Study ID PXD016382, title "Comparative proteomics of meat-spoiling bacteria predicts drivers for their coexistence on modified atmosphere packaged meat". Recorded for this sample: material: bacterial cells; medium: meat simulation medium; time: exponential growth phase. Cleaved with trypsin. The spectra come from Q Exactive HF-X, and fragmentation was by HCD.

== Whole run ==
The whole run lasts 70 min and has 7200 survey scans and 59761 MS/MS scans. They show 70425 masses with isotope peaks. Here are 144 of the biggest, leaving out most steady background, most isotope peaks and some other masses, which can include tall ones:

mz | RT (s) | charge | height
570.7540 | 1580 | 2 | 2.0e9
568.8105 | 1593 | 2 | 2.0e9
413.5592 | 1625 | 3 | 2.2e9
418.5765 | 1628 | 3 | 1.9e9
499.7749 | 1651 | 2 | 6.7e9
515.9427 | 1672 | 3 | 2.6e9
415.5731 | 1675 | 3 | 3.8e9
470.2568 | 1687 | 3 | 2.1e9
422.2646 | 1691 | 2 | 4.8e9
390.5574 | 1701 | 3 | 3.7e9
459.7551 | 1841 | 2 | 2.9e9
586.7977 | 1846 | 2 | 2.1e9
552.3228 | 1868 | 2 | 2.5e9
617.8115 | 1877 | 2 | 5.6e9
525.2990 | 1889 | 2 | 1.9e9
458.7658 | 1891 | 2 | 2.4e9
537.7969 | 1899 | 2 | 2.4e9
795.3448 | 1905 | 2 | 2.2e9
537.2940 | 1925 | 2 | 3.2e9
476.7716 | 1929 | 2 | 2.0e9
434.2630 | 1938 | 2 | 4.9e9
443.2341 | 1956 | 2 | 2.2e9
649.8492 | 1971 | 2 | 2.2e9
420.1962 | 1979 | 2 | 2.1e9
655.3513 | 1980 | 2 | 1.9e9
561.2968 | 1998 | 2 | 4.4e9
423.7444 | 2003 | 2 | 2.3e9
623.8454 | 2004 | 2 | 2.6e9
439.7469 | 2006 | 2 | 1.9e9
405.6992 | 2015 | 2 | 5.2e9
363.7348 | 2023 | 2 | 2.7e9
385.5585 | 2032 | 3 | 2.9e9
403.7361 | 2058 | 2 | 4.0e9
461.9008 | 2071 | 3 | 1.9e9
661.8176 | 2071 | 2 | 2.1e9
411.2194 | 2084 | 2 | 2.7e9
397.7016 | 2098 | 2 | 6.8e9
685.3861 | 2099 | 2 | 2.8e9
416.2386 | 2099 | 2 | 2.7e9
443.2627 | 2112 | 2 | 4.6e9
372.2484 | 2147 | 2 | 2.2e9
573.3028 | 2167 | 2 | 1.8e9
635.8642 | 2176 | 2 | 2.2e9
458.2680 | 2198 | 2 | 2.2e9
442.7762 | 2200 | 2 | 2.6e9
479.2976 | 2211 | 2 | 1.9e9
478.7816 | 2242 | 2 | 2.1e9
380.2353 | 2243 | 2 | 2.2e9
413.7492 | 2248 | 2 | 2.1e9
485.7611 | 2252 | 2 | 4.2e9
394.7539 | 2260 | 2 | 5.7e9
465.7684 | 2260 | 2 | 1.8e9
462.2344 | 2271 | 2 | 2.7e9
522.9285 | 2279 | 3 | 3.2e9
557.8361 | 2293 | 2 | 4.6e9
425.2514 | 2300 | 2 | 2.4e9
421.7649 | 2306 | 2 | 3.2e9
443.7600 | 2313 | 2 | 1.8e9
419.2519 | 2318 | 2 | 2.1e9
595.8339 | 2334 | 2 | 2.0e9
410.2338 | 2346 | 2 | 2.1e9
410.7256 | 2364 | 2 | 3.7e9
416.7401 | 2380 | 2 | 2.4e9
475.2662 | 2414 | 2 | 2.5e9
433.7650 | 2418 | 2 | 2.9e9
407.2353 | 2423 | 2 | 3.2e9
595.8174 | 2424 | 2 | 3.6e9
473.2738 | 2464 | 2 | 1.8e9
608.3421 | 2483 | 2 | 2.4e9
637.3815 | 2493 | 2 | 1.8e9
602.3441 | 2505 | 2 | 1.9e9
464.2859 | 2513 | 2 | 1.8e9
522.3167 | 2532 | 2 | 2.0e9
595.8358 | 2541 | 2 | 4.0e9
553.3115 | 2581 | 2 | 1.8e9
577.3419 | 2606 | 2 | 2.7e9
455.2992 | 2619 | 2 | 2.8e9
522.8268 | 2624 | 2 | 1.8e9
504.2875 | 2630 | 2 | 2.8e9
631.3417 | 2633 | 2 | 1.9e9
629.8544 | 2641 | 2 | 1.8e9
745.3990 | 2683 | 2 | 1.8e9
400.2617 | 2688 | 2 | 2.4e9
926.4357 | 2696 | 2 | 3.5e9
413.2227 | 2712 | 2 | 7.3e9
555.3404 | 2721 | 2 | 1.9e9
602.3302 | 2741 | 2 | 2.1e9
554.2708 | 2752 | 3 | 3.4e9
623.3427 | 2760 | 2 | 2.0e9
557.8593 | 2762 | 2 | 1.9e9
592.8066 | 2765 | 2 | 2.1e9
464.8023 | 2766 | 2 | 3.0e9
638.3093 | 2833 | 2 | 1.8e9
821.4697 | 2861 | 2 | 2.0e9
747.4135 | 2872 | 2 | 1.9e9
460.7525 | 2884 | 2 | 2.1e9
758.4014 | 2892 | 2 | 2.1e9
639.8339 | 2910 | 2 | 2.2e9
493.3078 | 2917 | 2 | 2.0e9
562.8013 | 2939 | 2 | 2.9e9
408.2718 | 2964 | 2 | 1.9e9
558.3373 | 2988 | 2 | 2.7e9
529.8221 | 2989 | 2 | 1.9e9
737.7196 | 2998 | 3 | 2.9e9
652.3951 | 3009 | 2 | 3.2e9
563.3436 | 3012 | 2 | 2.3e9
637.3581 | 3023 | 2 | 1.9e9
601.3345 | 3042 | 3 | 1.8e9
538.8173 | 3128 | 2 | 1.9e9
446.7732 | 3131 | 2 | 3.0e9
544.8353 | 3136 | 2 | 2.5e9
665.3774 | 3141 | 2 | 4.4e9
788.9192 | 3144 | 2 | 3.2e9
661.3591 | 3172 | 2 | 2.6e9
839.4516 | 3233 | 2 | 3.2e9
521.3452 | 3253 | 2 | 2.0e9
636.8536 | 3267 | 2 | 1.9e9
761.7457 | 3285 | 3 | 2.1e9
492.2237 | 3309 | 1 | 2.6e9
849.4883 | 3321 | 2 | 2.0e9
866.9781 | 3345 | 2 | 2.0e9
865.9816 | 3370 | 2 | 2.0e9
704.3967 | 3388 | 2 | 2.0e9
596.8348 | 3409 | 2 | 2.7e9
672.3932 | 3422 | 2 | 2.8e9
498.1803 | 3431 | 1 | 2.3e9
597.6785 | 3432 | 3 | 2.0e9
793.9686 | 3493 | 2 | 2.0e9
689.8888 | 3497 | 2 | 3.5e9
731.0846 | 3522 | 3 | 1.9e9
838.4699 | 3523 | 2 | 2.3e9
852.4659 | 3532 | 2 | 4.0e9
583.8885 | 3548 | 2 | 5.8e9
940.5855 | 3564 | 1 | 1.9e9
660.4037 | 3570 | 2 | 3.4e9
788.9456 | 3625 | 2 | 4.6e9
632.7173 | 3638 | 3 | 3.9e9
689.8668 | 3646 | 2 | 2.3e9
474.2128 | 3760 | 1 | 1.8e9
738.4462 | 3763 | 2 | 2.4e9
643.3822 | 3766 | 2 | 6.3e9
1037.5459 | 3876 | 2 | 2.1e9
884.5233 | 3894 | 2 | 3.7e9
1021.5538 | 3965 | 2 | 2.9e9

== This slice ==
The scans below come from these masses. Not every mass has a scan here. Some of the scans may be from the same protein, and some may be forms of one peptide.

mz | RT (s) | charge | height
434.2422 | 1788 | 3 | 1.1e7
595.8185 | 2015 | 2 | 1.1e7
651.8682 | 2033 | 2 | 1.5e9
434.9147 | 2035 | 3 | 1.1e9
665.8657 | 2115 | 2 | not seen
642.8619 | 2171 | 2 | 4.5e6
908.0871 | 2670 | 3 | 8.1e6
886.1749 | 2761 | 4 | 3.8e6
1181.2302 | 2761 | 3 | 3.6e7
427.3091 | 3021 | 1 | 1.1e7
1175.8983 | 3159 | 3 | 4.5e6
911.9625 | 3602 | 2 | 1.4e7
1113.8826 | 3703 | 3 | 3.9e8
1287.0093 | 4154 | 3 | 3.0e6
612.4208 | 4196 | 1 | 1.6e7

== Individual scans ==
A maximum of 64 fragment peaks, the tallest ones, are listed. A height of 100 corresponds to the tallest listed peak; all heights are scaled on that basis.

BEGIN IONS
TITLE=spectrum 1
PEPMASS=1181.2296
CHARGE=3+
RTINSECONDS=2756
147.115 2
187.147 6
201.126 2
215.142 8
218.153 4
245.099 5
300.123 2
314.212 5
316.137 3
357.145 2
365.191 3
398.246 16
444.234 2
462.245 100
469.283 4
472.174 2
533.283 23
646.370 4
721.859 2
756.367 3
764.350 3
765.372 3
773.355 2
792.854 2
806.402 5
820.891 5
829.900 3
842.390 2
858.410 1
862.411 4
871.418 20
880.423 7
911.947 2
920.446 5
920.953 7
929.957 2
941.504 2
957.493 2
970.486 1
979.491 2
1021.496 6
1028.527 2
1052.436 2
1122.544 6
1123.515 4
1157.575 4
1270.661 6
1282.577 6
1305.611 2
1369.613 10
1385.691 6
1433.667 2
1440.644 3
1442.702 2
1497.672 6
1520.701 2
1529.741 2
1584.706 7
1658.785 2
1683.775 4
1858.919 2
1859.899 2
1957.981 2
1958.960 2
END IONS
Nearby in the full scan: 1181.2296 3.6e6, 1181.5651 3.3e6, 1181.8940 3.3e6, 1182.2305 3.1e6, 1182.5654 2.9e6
Best candidate: TIVYNVNHSELDGSETVVSGASC[Carbamidomethyl]TTNC[Carbamidomethyl]LAPM[Oxidation]AK
Estimated confidence: 0.99
Fragment matches: 147.12: y1, 218.15: y2, 365.19: y3, 462.25: y4, 533.28: y5, 646.37: y6, 806.40: y7, 920.45: y8, 1021.50: y9, 1122.54: y10, 1282.58: y11, 1369.61: y12, 1440.64: y13, 1497.67: y14, 1584.71: y15, 792.85: y15^2+, 1683.78: y16, 842.39: y16^2+, 215.14: b2, 314.21: b3, 941.50: b8, 1028.53: b9, 1157.58: b10, 1270.66: b11, 1385.69: b12, 1442.70: b13, 721.86: b13^2+, 1529.74: b14, 765.37: b14^2+, 1658.79: b15, 829.90: b15^2+, 880.42: b16^2+, 1858.92: b17, 929.96: b17^2+, 1957.98: b18, 979.49: b18^2+, 201.13: y2-NH3, 398.25: y4-CH4SO, 444.23: y4-H2O, 469.28: y5-CH4SO, 957.49: y9-CH4SO, 1305.61: y12-CH4SO, 1433.67: y14-CH4SO, 1520.70: y15-CH4SO, 756.37: b14-H2O^2+, 820.89: b15-H2O^2+, 871.42: b16-H2O^2+, 920.95: b17-H2O^2+, 970.49: b18-H2O^2+, 187.15: a2, 245.10: internal PM[Oxidation], 316.14: internal APM[Oxidation]

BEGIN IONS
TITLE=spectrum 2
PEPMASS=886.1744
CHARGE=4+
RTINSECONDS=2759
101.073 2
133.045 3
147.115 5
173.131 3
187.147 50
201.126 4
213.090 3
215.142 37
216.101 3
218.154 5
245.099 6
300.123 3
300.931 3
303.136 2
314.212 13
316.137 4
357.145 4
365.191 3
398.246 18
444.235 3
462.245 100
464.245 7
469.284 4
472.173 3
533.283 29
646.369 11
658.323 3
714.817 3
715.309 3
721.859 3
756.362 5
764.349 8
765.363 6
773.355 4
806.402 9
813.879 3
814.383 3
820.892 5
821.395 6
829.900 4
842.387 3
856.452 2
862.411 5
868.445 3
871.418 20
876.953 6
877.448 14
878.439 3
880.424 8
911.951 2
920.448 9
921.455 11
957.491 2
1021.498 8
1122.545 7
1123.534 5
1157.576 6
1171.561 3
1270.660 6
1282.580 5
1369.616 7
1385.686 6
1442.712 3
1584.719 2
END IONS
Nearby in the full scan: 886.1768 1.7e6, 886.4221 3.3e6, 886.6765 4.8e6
The same neutral mass as scan 1, in a different charge state and at about the same time. The peaks in common include scan 1's y7, y8, y9, y10, y11, y12, y15 and y16^2+.
Best candidate: TIVYNVNHSELDGSETVVSGASC[Carbamidomethyl]TTNC[Carbamidomethyl]LAPM[Oxidation]AK
Estimated confidence: 0.99
Fragment matches: 147.12: y1, 218.15: y2, 365.19: y3, 462.25: y4, 533.28: y5, 646.37: y6, 806.40: y7, 920.45: y8, 1021.50: y9, 1122.55: y10, 1282.58: y11, 1369.62: y12, 1584.72: y15, 842.39: y16^2+, 215.14: b2, 314.21: b3, 1157.58: b10, 1270.66: b11, 1385.69: b12, 1442.71: b13, 721.86: b13^2+, 829.90: b15^2+, 880.42: b16^2+, 201.13: y2-NH3, 398.25: y4-CH4SO, 444.24: y4-H2O, 469.28: y5-CH4SO, 856.45: y8-CH4SO, 957.49: y9-CH4SO, 820.89: b15-H2O^2+, 871.42: b16-H2O^2+, 187.15: a2, 216.10: internal TN, 245.10: internal PM[Oxidation], 303.14: internal SGAS, 316.14: internal APM[Oxidation], 133.05: Imm-C(cam), 821.40: b15-H2O^2+ 13C

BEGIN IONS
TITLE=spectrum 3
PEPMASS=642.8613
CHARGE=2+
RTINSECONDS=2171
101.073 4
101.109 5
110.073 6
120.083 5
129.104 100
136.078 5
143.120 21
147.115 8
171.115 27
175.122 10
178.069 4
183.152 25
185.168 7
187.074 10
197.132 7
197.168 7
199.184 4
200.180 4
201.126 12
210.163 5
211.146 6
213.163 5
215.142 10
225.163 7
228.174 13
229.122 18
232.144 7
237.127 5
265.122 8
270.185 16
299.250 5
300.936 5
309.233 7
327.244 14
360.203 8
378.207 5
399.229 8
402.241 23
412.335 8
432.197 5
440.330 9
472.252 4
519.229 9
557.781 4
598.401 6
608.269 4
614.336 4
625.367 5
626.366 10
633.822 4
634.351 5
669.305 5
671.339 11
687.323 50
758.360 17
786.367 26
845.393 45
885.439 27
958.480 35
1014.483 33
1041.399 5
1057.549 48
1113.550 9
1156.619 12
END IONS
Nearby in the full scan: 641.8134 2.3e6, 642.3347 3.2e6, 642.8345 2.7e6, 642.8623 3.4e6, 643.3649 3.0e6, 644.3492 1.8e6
Best candidate: KVVISAPASGD[Dehydrated]MK
Estimated confidence: 0.75
Other possibilities: KVVISAPAS[Dehydrated]GDMK - 0.10; another sequence or form - 0.15
Fragment matches for the first candidate: 147.12: y1, 432.20: y4, 519.23: y5, 687.32: y7, 758.36: y8, 845.39: y9, 958.48: y10, 1057.55: y11, 1156.62: y12, 228.17: b2, 327.24: b3, 440.33: b4, 598.40: b6, 129.10: y1-H2O, 210.16: b2-H2O, 211.15: b2-NH3, 309.23: b3-H2O, 101.11: a1, 200.18: a2, 299.25: a3, 412.34: a4, 634.35: precursor-NH3^2+

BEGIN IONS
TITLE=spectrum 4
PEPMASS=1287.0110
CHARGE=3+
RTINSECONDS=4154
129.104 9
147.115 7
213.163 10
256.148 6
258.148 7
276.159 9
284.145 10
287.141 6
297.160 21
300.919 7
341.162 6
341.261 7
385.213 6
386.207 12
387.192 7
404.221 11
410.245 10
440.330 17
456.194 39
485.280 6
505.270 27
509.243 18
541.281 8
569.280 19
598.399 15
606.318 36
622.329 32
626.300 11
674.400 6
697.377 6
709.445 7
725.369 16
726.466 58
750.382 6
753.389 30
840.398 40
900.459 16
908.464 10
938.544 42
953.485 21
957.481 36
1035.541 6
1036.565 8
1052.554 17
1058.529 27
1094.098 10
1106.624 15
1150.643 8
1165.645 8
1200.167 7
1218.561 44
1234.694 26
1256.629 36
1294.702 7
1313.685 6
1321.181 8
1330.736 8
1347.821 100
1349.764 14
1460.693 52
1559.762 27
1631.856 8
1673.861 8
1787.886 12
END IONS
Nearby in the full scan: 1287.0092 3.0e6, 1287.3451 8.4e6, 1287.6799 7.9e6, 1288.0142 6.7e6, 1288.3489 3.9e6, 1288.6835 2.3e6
Best candidate: KLVVSAQPDPAQIPWGDLGVDIVLEC[Carbamidomethyl]TGFFTTQEK
Estimated confidence: 0.99
Fragment matches: 147.12: y1, 276.16: y2, 404.22: y3, 505.27: y4, 606.32: y5, 753.39: y6, 900.46: y7, 957.48: y8, 1058.53: y9, 1218.56: y10, 1460.69: y12, 1559.76: y13, 1787.89: y15, 1256.63: y22^2+, 341.26: b3, 440.33: b4, 598.40: b6, 726.47: b7, 938.54: b9, 1234.69: b12, 674.40: b13^2+, 1094.10: b21^2+, 1150.64: b22^2+, 1200.17: b23^2+, 129.10: y1-H2O, 258.15: y2-H2O, 386.21: y3-H2O, 387.19: y3-NH3, 213.16: internal LV, 256.15: internal PW-CO, 284.15: internal PW, 287.14: internal SAQ, 297.16: internal AQP, 385.21: internal DLGV, 410.25: internal PAQI, 456.19: internal PWGD, 509.24: internal PDPAQ, 569.28: internal PWGDL, 622.33: internal PDPAQI, 626.30: internal PWGDLG

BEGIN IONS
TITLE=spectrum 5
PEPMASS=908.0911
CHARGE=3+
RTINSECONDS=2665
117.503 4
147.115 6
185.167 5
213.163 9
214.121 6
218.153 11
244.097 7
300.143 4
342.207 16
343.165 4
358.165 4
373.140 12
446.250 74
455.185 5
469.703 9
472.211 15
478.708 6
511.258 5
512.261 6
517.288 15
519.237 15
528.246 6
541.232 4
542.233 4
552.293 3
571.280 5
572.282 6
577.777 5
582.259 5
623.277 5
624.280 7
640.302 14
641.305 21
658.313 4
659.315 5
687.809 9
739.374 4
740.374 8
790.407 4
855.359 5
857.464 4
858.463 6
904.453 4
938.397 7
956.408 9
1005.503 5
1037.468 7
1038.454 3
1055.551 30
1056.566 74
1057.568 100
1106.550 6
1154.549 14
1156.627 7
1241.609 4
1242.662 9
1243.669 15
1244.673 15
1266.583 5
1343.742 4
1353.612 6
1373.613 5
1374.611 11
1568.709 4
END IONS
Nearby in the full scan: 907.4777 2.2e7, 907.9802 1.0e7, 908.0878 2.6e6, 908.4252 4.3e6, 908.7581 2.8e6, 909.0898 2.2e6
Best candidate: HSELDGSETVVSGASC[Carbamidomethyl]TTNC[Carbamidomethyl]LAPMAK
Estimated confidence: 0.99
Fragment matches: 147.12: y1, 218.15: y2, 446.25: y4, 517.29: y5, 790.41: y7, 904.45: y8, 1005.50: y9, 1106.55: y10, 1266.58: y11, 1353.61: y12, 1568.71: y15, 582.26: b5, 855.36: b8, 956.41: b9, 478.71: b9^2+, 528.25: b10^2+, 1154.55: b11, 577.78: b11^2+, 938.40: b9-H2O, 469.70: b9-H2O^2+, 1037.47: b10-H2O, 519.24: b10-H2O^2+, 300.14: internal APM, 358.17: internal ELD

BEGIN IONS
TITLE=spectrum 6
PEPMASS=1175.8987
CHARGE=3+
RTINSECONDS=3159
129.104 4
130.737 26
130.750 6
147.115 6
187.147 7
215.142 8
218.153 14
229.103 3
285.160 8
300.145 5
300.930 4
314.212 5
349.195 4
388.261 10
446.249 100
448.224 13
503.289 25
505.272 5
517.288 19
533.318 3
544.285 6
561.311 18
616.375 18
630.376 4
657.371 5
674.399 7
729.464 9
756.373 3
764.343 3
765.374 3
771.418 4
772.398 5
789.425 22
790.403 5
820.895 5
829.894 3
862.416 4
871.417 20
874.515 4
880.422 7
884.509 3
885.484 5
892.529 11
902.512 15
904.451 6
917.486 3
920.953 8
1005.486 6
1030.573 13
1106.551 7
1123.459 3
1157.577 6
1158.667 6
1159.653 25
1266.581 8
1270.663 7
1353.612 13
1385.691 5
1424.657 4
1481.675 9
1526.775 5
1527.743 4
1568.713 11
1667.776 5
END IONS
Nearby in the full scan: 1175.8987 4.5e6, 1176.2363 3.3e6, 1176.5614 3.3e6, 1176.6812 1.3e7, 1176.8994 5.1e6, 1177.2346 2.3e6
Compared with scan 1, the neutral mass is about 15.99 Da lighter. Shared peaks include scan 1's b10, b11, b12, b14^2+, b15^2+, b16^2+, y1 and y2. Shifted by that mass: that scan's y3 to 349.20, y4 to 446.25, y5 to 517.29, y6 to 630.38, y7 to 790.40.
Best candidate: TIVYNVNHSELDGSETVVSGASC[Carbamidomethyl]TTNC[Carbamidomethyl]LAPMAK
Estimated confidence: 0.99
Fragment matches: 147.12: y1, 218.15: y2, 349.20: y3, 446.25: y4, 517.29: y5, 630.38: y6, 790.40: y7, 904.45: y8, 1106.55: y10, 1266.58: y11, 1353.61: y12, 1424.66: y13, 1481.68: y14, 1568.71: y15, 1667.78: y16, 215.14: b2, 314.21: b3, 1157.58: b10, 1270.66: b11, 1385.69: b12, 765.37: b14^2+, 829.89: b15^2+, 880.42: b16^2+, 129.10: y1-H2O, 756.37: b14-H2O^2+, 820.90: b15-H2O^2+, 871.42: b16-H2O^2+, 920.95: b17-H2O^2+, 187.15: a2, 229.10: internal PM

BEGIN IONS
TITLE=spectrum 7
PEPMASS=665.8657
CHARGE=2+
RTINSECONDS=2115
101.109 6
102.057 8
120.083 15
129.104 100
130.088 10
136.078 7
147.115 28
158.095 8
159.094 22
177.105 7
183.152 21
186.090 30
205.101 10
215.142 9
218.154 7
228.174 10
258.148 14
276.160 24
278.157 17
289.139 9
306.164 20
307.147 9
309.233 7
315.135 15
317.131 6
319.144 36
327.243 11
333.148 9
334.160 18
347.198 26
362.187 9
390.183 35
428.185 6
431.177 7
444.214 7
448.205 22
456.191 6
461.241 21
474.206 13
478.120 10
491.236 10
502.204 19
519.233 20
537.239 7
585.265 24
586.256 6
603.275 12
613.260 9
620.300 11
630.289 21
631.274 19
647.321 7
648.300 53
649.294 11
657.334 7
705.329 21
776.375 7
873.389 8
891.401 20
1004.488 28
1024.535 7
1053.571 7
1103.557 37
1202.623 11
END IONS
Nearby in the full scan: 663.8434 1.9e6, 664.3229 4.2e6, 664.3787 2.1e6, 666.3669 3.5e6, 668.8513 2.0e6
Best candidate: KVVIS[Formyl]APASGDMK
Estimated confidence: 0.90
Fragment matches: 147.12: y1, 278.16: y2, 537.24: y5, 705.33: y7, 776.38: y8, 891.40: y9, 1004.49: y10, 1103.56: y11, 1202.62: y12, 228.17: b2, 327.24: b3, 1053.57: b11, 129.10: y1-H2O, 130.09: y1-NH3, 519.23: y5-H2O, 873.39: y9-H2O, 309.23: b3-H2O, 101.11: a1, 428.19: internal PASGD

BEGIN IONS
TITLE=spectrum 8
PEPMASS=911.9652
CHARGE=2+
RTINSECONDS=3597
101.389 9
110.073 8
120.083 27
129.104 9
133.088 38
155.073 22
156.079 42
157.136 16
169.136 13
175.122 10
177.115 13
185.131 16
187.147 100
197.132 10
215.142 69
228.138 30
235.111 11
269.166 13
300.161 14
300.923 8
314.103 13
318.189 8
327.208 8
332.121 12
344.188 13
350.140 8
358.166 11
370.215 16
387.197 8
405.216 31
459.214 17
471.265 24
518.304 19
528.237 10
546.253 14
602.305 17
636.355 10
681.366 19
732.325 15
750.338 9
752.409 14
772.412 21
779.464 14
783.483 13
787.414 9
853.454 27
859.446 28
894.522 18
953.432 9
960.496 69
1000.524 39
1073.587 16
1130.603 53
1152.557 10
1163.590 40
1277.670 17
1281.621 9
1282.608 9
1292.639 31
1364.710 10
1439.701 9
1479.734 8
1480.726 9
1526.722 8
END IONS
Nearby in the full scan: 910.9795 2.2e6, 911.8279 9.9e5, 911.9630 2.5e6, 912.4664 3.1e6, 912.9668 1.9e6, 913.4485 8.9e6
Best candidate: TLEDSFGITSGLMTTIH
Estimated confidence: 0.99
Fragment matches: 156.08: y1, 269.17: y2, 370.22: y3, 471.27: y4, 602.31: y5, 772.41: y7, 859.45: y8, 960.50: y9, 1073.59: y10, 1130.60: y11, 1277.67: y12, 1364.71: y13, 1479.73: y14, 215.14: b2, 344.19: b3, 459.21: b4, 546.25: b5, 750.34: b7, 197.13: b2-H2O, 528.24: b5-H2O, 732.33: b7-H2O, 187.15: a2, 235.11: internal SF, 318.19: internal FGI, 350.14: internal DSF, 358.17: internal LED, 405.22: internal SFGI, 110.07: Imm-H, 120.08: Imm-F, 1480.73: y14 13C

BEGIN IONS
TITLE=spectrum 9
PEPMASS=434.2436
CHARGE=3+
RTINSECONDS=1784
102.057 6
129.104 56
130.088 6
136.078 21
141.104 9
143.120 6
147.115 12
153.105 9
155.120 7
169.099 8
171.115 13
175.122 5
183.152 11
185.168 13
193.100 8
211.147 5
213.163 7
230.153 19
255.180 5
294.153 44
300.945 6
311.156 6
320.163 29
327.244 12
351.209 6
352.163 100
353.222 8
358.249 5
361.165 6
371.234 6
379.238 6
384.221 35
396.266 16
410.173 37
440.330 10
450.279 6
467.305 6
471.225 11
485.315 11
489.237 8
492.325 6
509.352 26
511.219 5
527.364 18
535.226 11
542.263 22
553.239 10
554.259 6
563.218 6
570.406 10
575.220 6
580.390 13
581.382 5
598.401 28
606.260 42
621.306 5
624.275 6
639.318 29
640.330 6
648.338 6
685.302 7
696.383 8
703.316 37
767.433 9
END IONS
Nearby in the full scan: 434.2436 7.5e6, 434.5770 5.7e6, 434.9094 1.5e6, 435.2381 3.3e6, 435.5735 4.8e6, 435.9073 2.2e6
Best candidate: KVVISAPASGD[Dehydrated]M[Oxidation]K
Estimated confidence: 0.50
Other possibilities: KVVISAPAS[Dehydrated]GDM[Oxidation]K - 0.30; another sequence or form - 0.20
Fragment matches for the first candidate: 147.12: y1, 294.15: y2, 535.23: y5, 606.26: y6, 703.32: y7, 352.16: y7^2+, 327.24: b3, 440.33: b4, 527.36: b5, 598.40: b6, 129.10: y1-H2O, 130.09: y1-NH3, 230.15: y2-CH4SO, 471.23: y5-CH4SO, 542.26: y6-CH4SO, 639.32: y7-CH4SO, 685.30: y7-H2O, 320.16: y7-CH4SO^2+, 211.15: b2-NH3, 155.12: b3-H2O^2+, 509.35: b5-H2O, 255.18: b5-H2O^2+, 580.39: b6-H2O, 570.41: a6, 141.10: internal AP-CO, 169.10: internal AP, 185.17: internal VI-CO, 213.16: internal VI, 371.23: internal VISA, 410.17: internal PASGD[Dehydrated]

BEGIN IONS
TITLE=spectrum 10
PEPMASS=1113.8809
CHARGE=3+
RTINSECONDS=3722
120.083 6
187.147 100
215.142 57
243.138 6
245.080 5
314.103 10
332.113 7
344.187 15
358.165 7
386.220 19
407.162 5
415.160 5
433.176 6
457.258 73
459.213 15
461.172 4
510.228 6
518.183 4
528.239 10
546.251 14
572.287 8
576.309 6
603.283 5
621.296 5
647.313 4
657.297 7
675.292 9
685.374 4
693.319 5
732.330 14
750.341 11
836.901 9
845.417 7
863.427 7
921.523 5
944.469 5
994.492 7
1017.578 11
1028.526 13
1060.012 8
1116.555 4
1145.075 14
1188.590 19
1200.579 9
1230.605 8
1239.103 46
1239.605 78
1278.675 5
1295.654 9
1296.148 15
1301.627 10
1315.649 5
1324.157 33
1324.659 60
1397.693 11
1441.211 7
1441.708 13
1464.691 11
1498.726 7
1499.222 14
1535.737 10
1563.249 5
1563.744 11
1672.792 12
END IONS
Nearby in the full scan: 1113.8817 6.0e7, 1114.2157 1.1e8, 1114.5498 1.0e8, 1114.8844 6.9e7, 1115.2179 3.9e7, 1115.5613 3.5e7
Relative to scan 8, the neutral mass is about 1516.71 Da heavier. Recurring here: that scan's b2, b3, b4, b5 and b7. Shifted by that mass: that scan's y1 to 1672.79 (y15 here).
Best candidate: TLEDSFGITSGLMTTIHAYTGDQNTLDAPNR
Estimated confidence: 0.99
Fragment matches: 386.22: y3, 457.26: y4, 572.29: y5, 685.37: y6, 1028.53: y9, 1200.58: y11, 1301.63: y12, 1464.69: y13, 1535.74: y14, 1672.79: y15, 836.90: y15^2+, 994.49: y18^2+, 1060.01: y19^2+, 1116.56: y20^2+, 1145.08: y21^2+, 1188.59: y22^2+, 1239.10: y23^2+, 1295.65: y24^2+, 1324.16: y25^2+, 1397.69: y26^2+, 1441.21: y27^2+, 1498.73: y28^2+, 1563.25: y29^2+, 215.14: b2, 344.19: b3, 459.21: b4, 546.25: b5, 693.32: b6, 750.34: b7, 863.43: b8, 1230.61: y23-NH3^2+, 1315.65: y25-NH3^2+, 528.24: b5-H2O, 732.33: b7-H2O, 845.42: b8-H2O, 187.15: a2, 243.14: internal LE, 245.08: internal ED, 314.10: internal EDS-H2O, 332.11: internal EDS, 358.17: internal LED, 407.16: internal DSFG, 120.08: Imm-F, 1239.61: y23^2+ 13C, 1296.15: y24^2+ 13C, 1324.66: y25^2+ 13C, 1441.71: y27^2+ 13C, 1499.22: y28^2+ 13C, 1563.74: y29^2+ 13C

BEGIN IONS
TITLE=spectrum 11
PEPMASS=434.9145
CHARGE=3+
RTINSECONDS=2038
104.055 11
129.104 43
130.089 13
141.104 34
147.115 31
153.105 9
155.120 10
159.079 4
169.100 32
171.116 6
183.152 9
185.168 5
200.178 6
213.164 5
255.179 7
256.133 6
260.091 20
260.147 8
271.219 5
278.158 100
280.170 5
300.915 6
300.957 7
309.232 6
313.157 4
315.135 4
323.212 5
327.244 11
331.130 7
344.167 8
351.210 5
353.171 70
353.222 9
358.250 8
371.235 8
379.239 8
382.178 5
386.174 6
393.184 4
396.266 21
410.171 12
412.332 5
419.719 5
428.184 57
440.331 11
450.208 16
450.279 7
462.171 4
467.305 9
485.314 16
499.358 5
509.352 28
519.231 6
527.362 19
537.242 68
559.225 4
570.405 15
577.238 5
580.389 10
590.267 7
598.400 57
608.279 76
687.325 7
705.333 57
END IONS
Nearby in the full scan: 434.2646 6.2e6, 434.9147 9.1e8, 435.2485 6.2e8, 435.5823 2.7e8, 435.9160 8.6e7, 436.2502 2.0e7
Against scan 7, the neutral mass is about 28.00 Da lighter. The peaks in common include that scan's b3, y1, y2, y5 and y7.
Best candidate: KVVISAPASGDMK
Estimated confidence: 0.99
Fragment matches: 147.12: y1, 278.16: y2, 393.18: y3, 450.21: y4, 537.24: y5, 608.28: y6, 705.33: y7, 353.17: y7^2+, 327.24: b3, 440.33: b4, 527.36: b5, 598.40: b6, 129.10: y1-H2O, 130.09: y1-NH3, 260.15: y2-H2O, 519.23: y5-H2O, 590.27: y6-H2O, 687.33: y7-H2O, 344.17: y7-H2O^2+, 309.23: b3-H2O, 155.12: b3-H2O^2+, 509.35: b5-H2O, 255.18: b5-H2O^2+, 580.39: b6-H2O, 200.18: a2, 412.33: a4, 570.41: a6, 141.10: internal AP-CO, 159.08: internal SA, 169.10: internal AP, 185.17: internal VI-CO, 213.16: internal VI, 256.13: internal SAP, 260.09: internal SGD, 313.16: internal PASG, 331.13: internal ASGD, 371.24: internal VISA, 428.18: internal PASGD, 559.23: internal PASGDM, 104.06: Imm-M

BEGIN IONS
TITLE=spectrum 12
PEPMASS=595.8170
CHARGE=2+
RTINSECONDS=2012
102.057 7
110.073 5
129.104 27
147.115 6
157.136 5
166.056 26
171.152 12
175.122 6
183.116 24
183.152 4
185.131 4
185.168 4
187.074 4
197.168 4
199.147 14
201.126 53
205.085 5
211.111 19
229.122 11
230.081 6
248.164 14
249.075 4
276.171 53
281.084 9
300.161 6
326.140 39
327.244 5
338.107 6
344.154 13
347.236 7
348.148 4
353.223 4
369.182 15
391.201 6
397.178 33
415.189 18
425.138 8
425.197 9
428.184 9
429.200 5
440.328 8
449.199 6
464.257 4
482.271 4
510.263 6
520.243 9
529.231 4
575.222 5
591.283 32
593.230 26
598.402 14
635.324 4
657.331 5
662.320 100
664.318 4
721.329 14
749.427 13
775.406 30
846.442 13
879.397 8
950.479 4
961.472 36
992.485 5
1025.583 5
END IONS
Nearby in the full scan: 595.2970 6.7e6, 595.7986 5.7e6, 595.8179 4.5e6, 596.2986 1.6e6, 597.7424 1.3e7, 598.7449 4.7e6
Best candidate: VVISAPASGDM[Oxidation]K
Estimated confidence: 0.90
Fragment matches: 147.12: y1, 721.33: y7, 879.40: y9, 992.49: y10, 199.15: b2, 129.10: y1-H2O, 657.33: y7-CH4SO, 171.15: a2
Probable second peptide in the scan: EVDAIAAEDTR, charge 2, m/z 595.30; its peaks: 175.12: y1, 229.12: b2, 276.17: y2, 391.20: y3, 415.19: b4, 520.24: y4, 591.28: y5, 662.32: y6, 775.41: y7, 846.44: y8, 961.47: y9

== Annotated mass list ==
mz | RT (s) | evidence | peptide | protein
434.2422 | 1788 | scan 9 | KVVISAPASGD[Dehydrated]M[Oxidation]K (uncertain) | gap, if the peptide is right
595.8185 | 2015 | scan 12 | VVISAPASGDM[Oxidation]K | gap
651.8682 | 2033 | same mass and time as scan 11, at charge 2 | KVVISAPASGDMK | gap
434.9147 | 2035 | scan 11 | KVVISAPASGDMK | gap
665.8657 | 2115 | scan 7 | KVVIS[Formyl]APASGDMK | gap
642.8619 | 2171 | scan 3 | KVVISAPASGD[Dehydrated]MK (site uncertain) | gap
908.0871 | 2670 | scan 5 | HSELDGSETVVSGASC[Carbamidomethyl]TTNC[Carbamidomethyl]LAPMAK | gap
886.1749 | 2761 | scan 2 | TIVYNVNHSELDGSETVVSGASC[Carbamidomethyl]TTNC[Carbamidomethyl]LAPM[Oxidation]AK | gap
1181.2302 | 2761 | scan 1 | TIVYNVNHSELDGSETVVSGASC[Carbamidomethyl]TTNC[Carbamidomethyl]LAPM[Oxidation]AK | gap
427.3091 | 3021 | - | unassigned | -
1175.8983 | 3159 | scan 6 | TIVYNVNHSELDGSETVVSGASC[Carbamidomethyl]TTNC[Carbamidomethyl]LAPMAK | gap
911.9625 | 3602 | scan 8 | TLEDSFGITSGLMTTIH | gap
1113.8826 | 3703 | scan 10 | TLEDSFGITSGLMTTIHAYTGDQNTLDAPNR | gap
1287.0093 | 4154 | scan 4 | KLVVSAQPDPAQIPWGDLGVDIVLEC[Carbamidomethyl]TGFFTTQEK | gap
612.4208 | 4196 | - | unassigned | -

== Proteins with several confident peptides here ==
- Scans 1, 2, 3, 4, 5, 6, 7, 8, 10, 11 and 12: 7 peptides of Glyceraldehyde-3-phosphate dehydrogenase (gap, A0A1D2K175). These scans cover residues 71-105 and 116-192 of its 338 residues. Scan 9 may belong here too.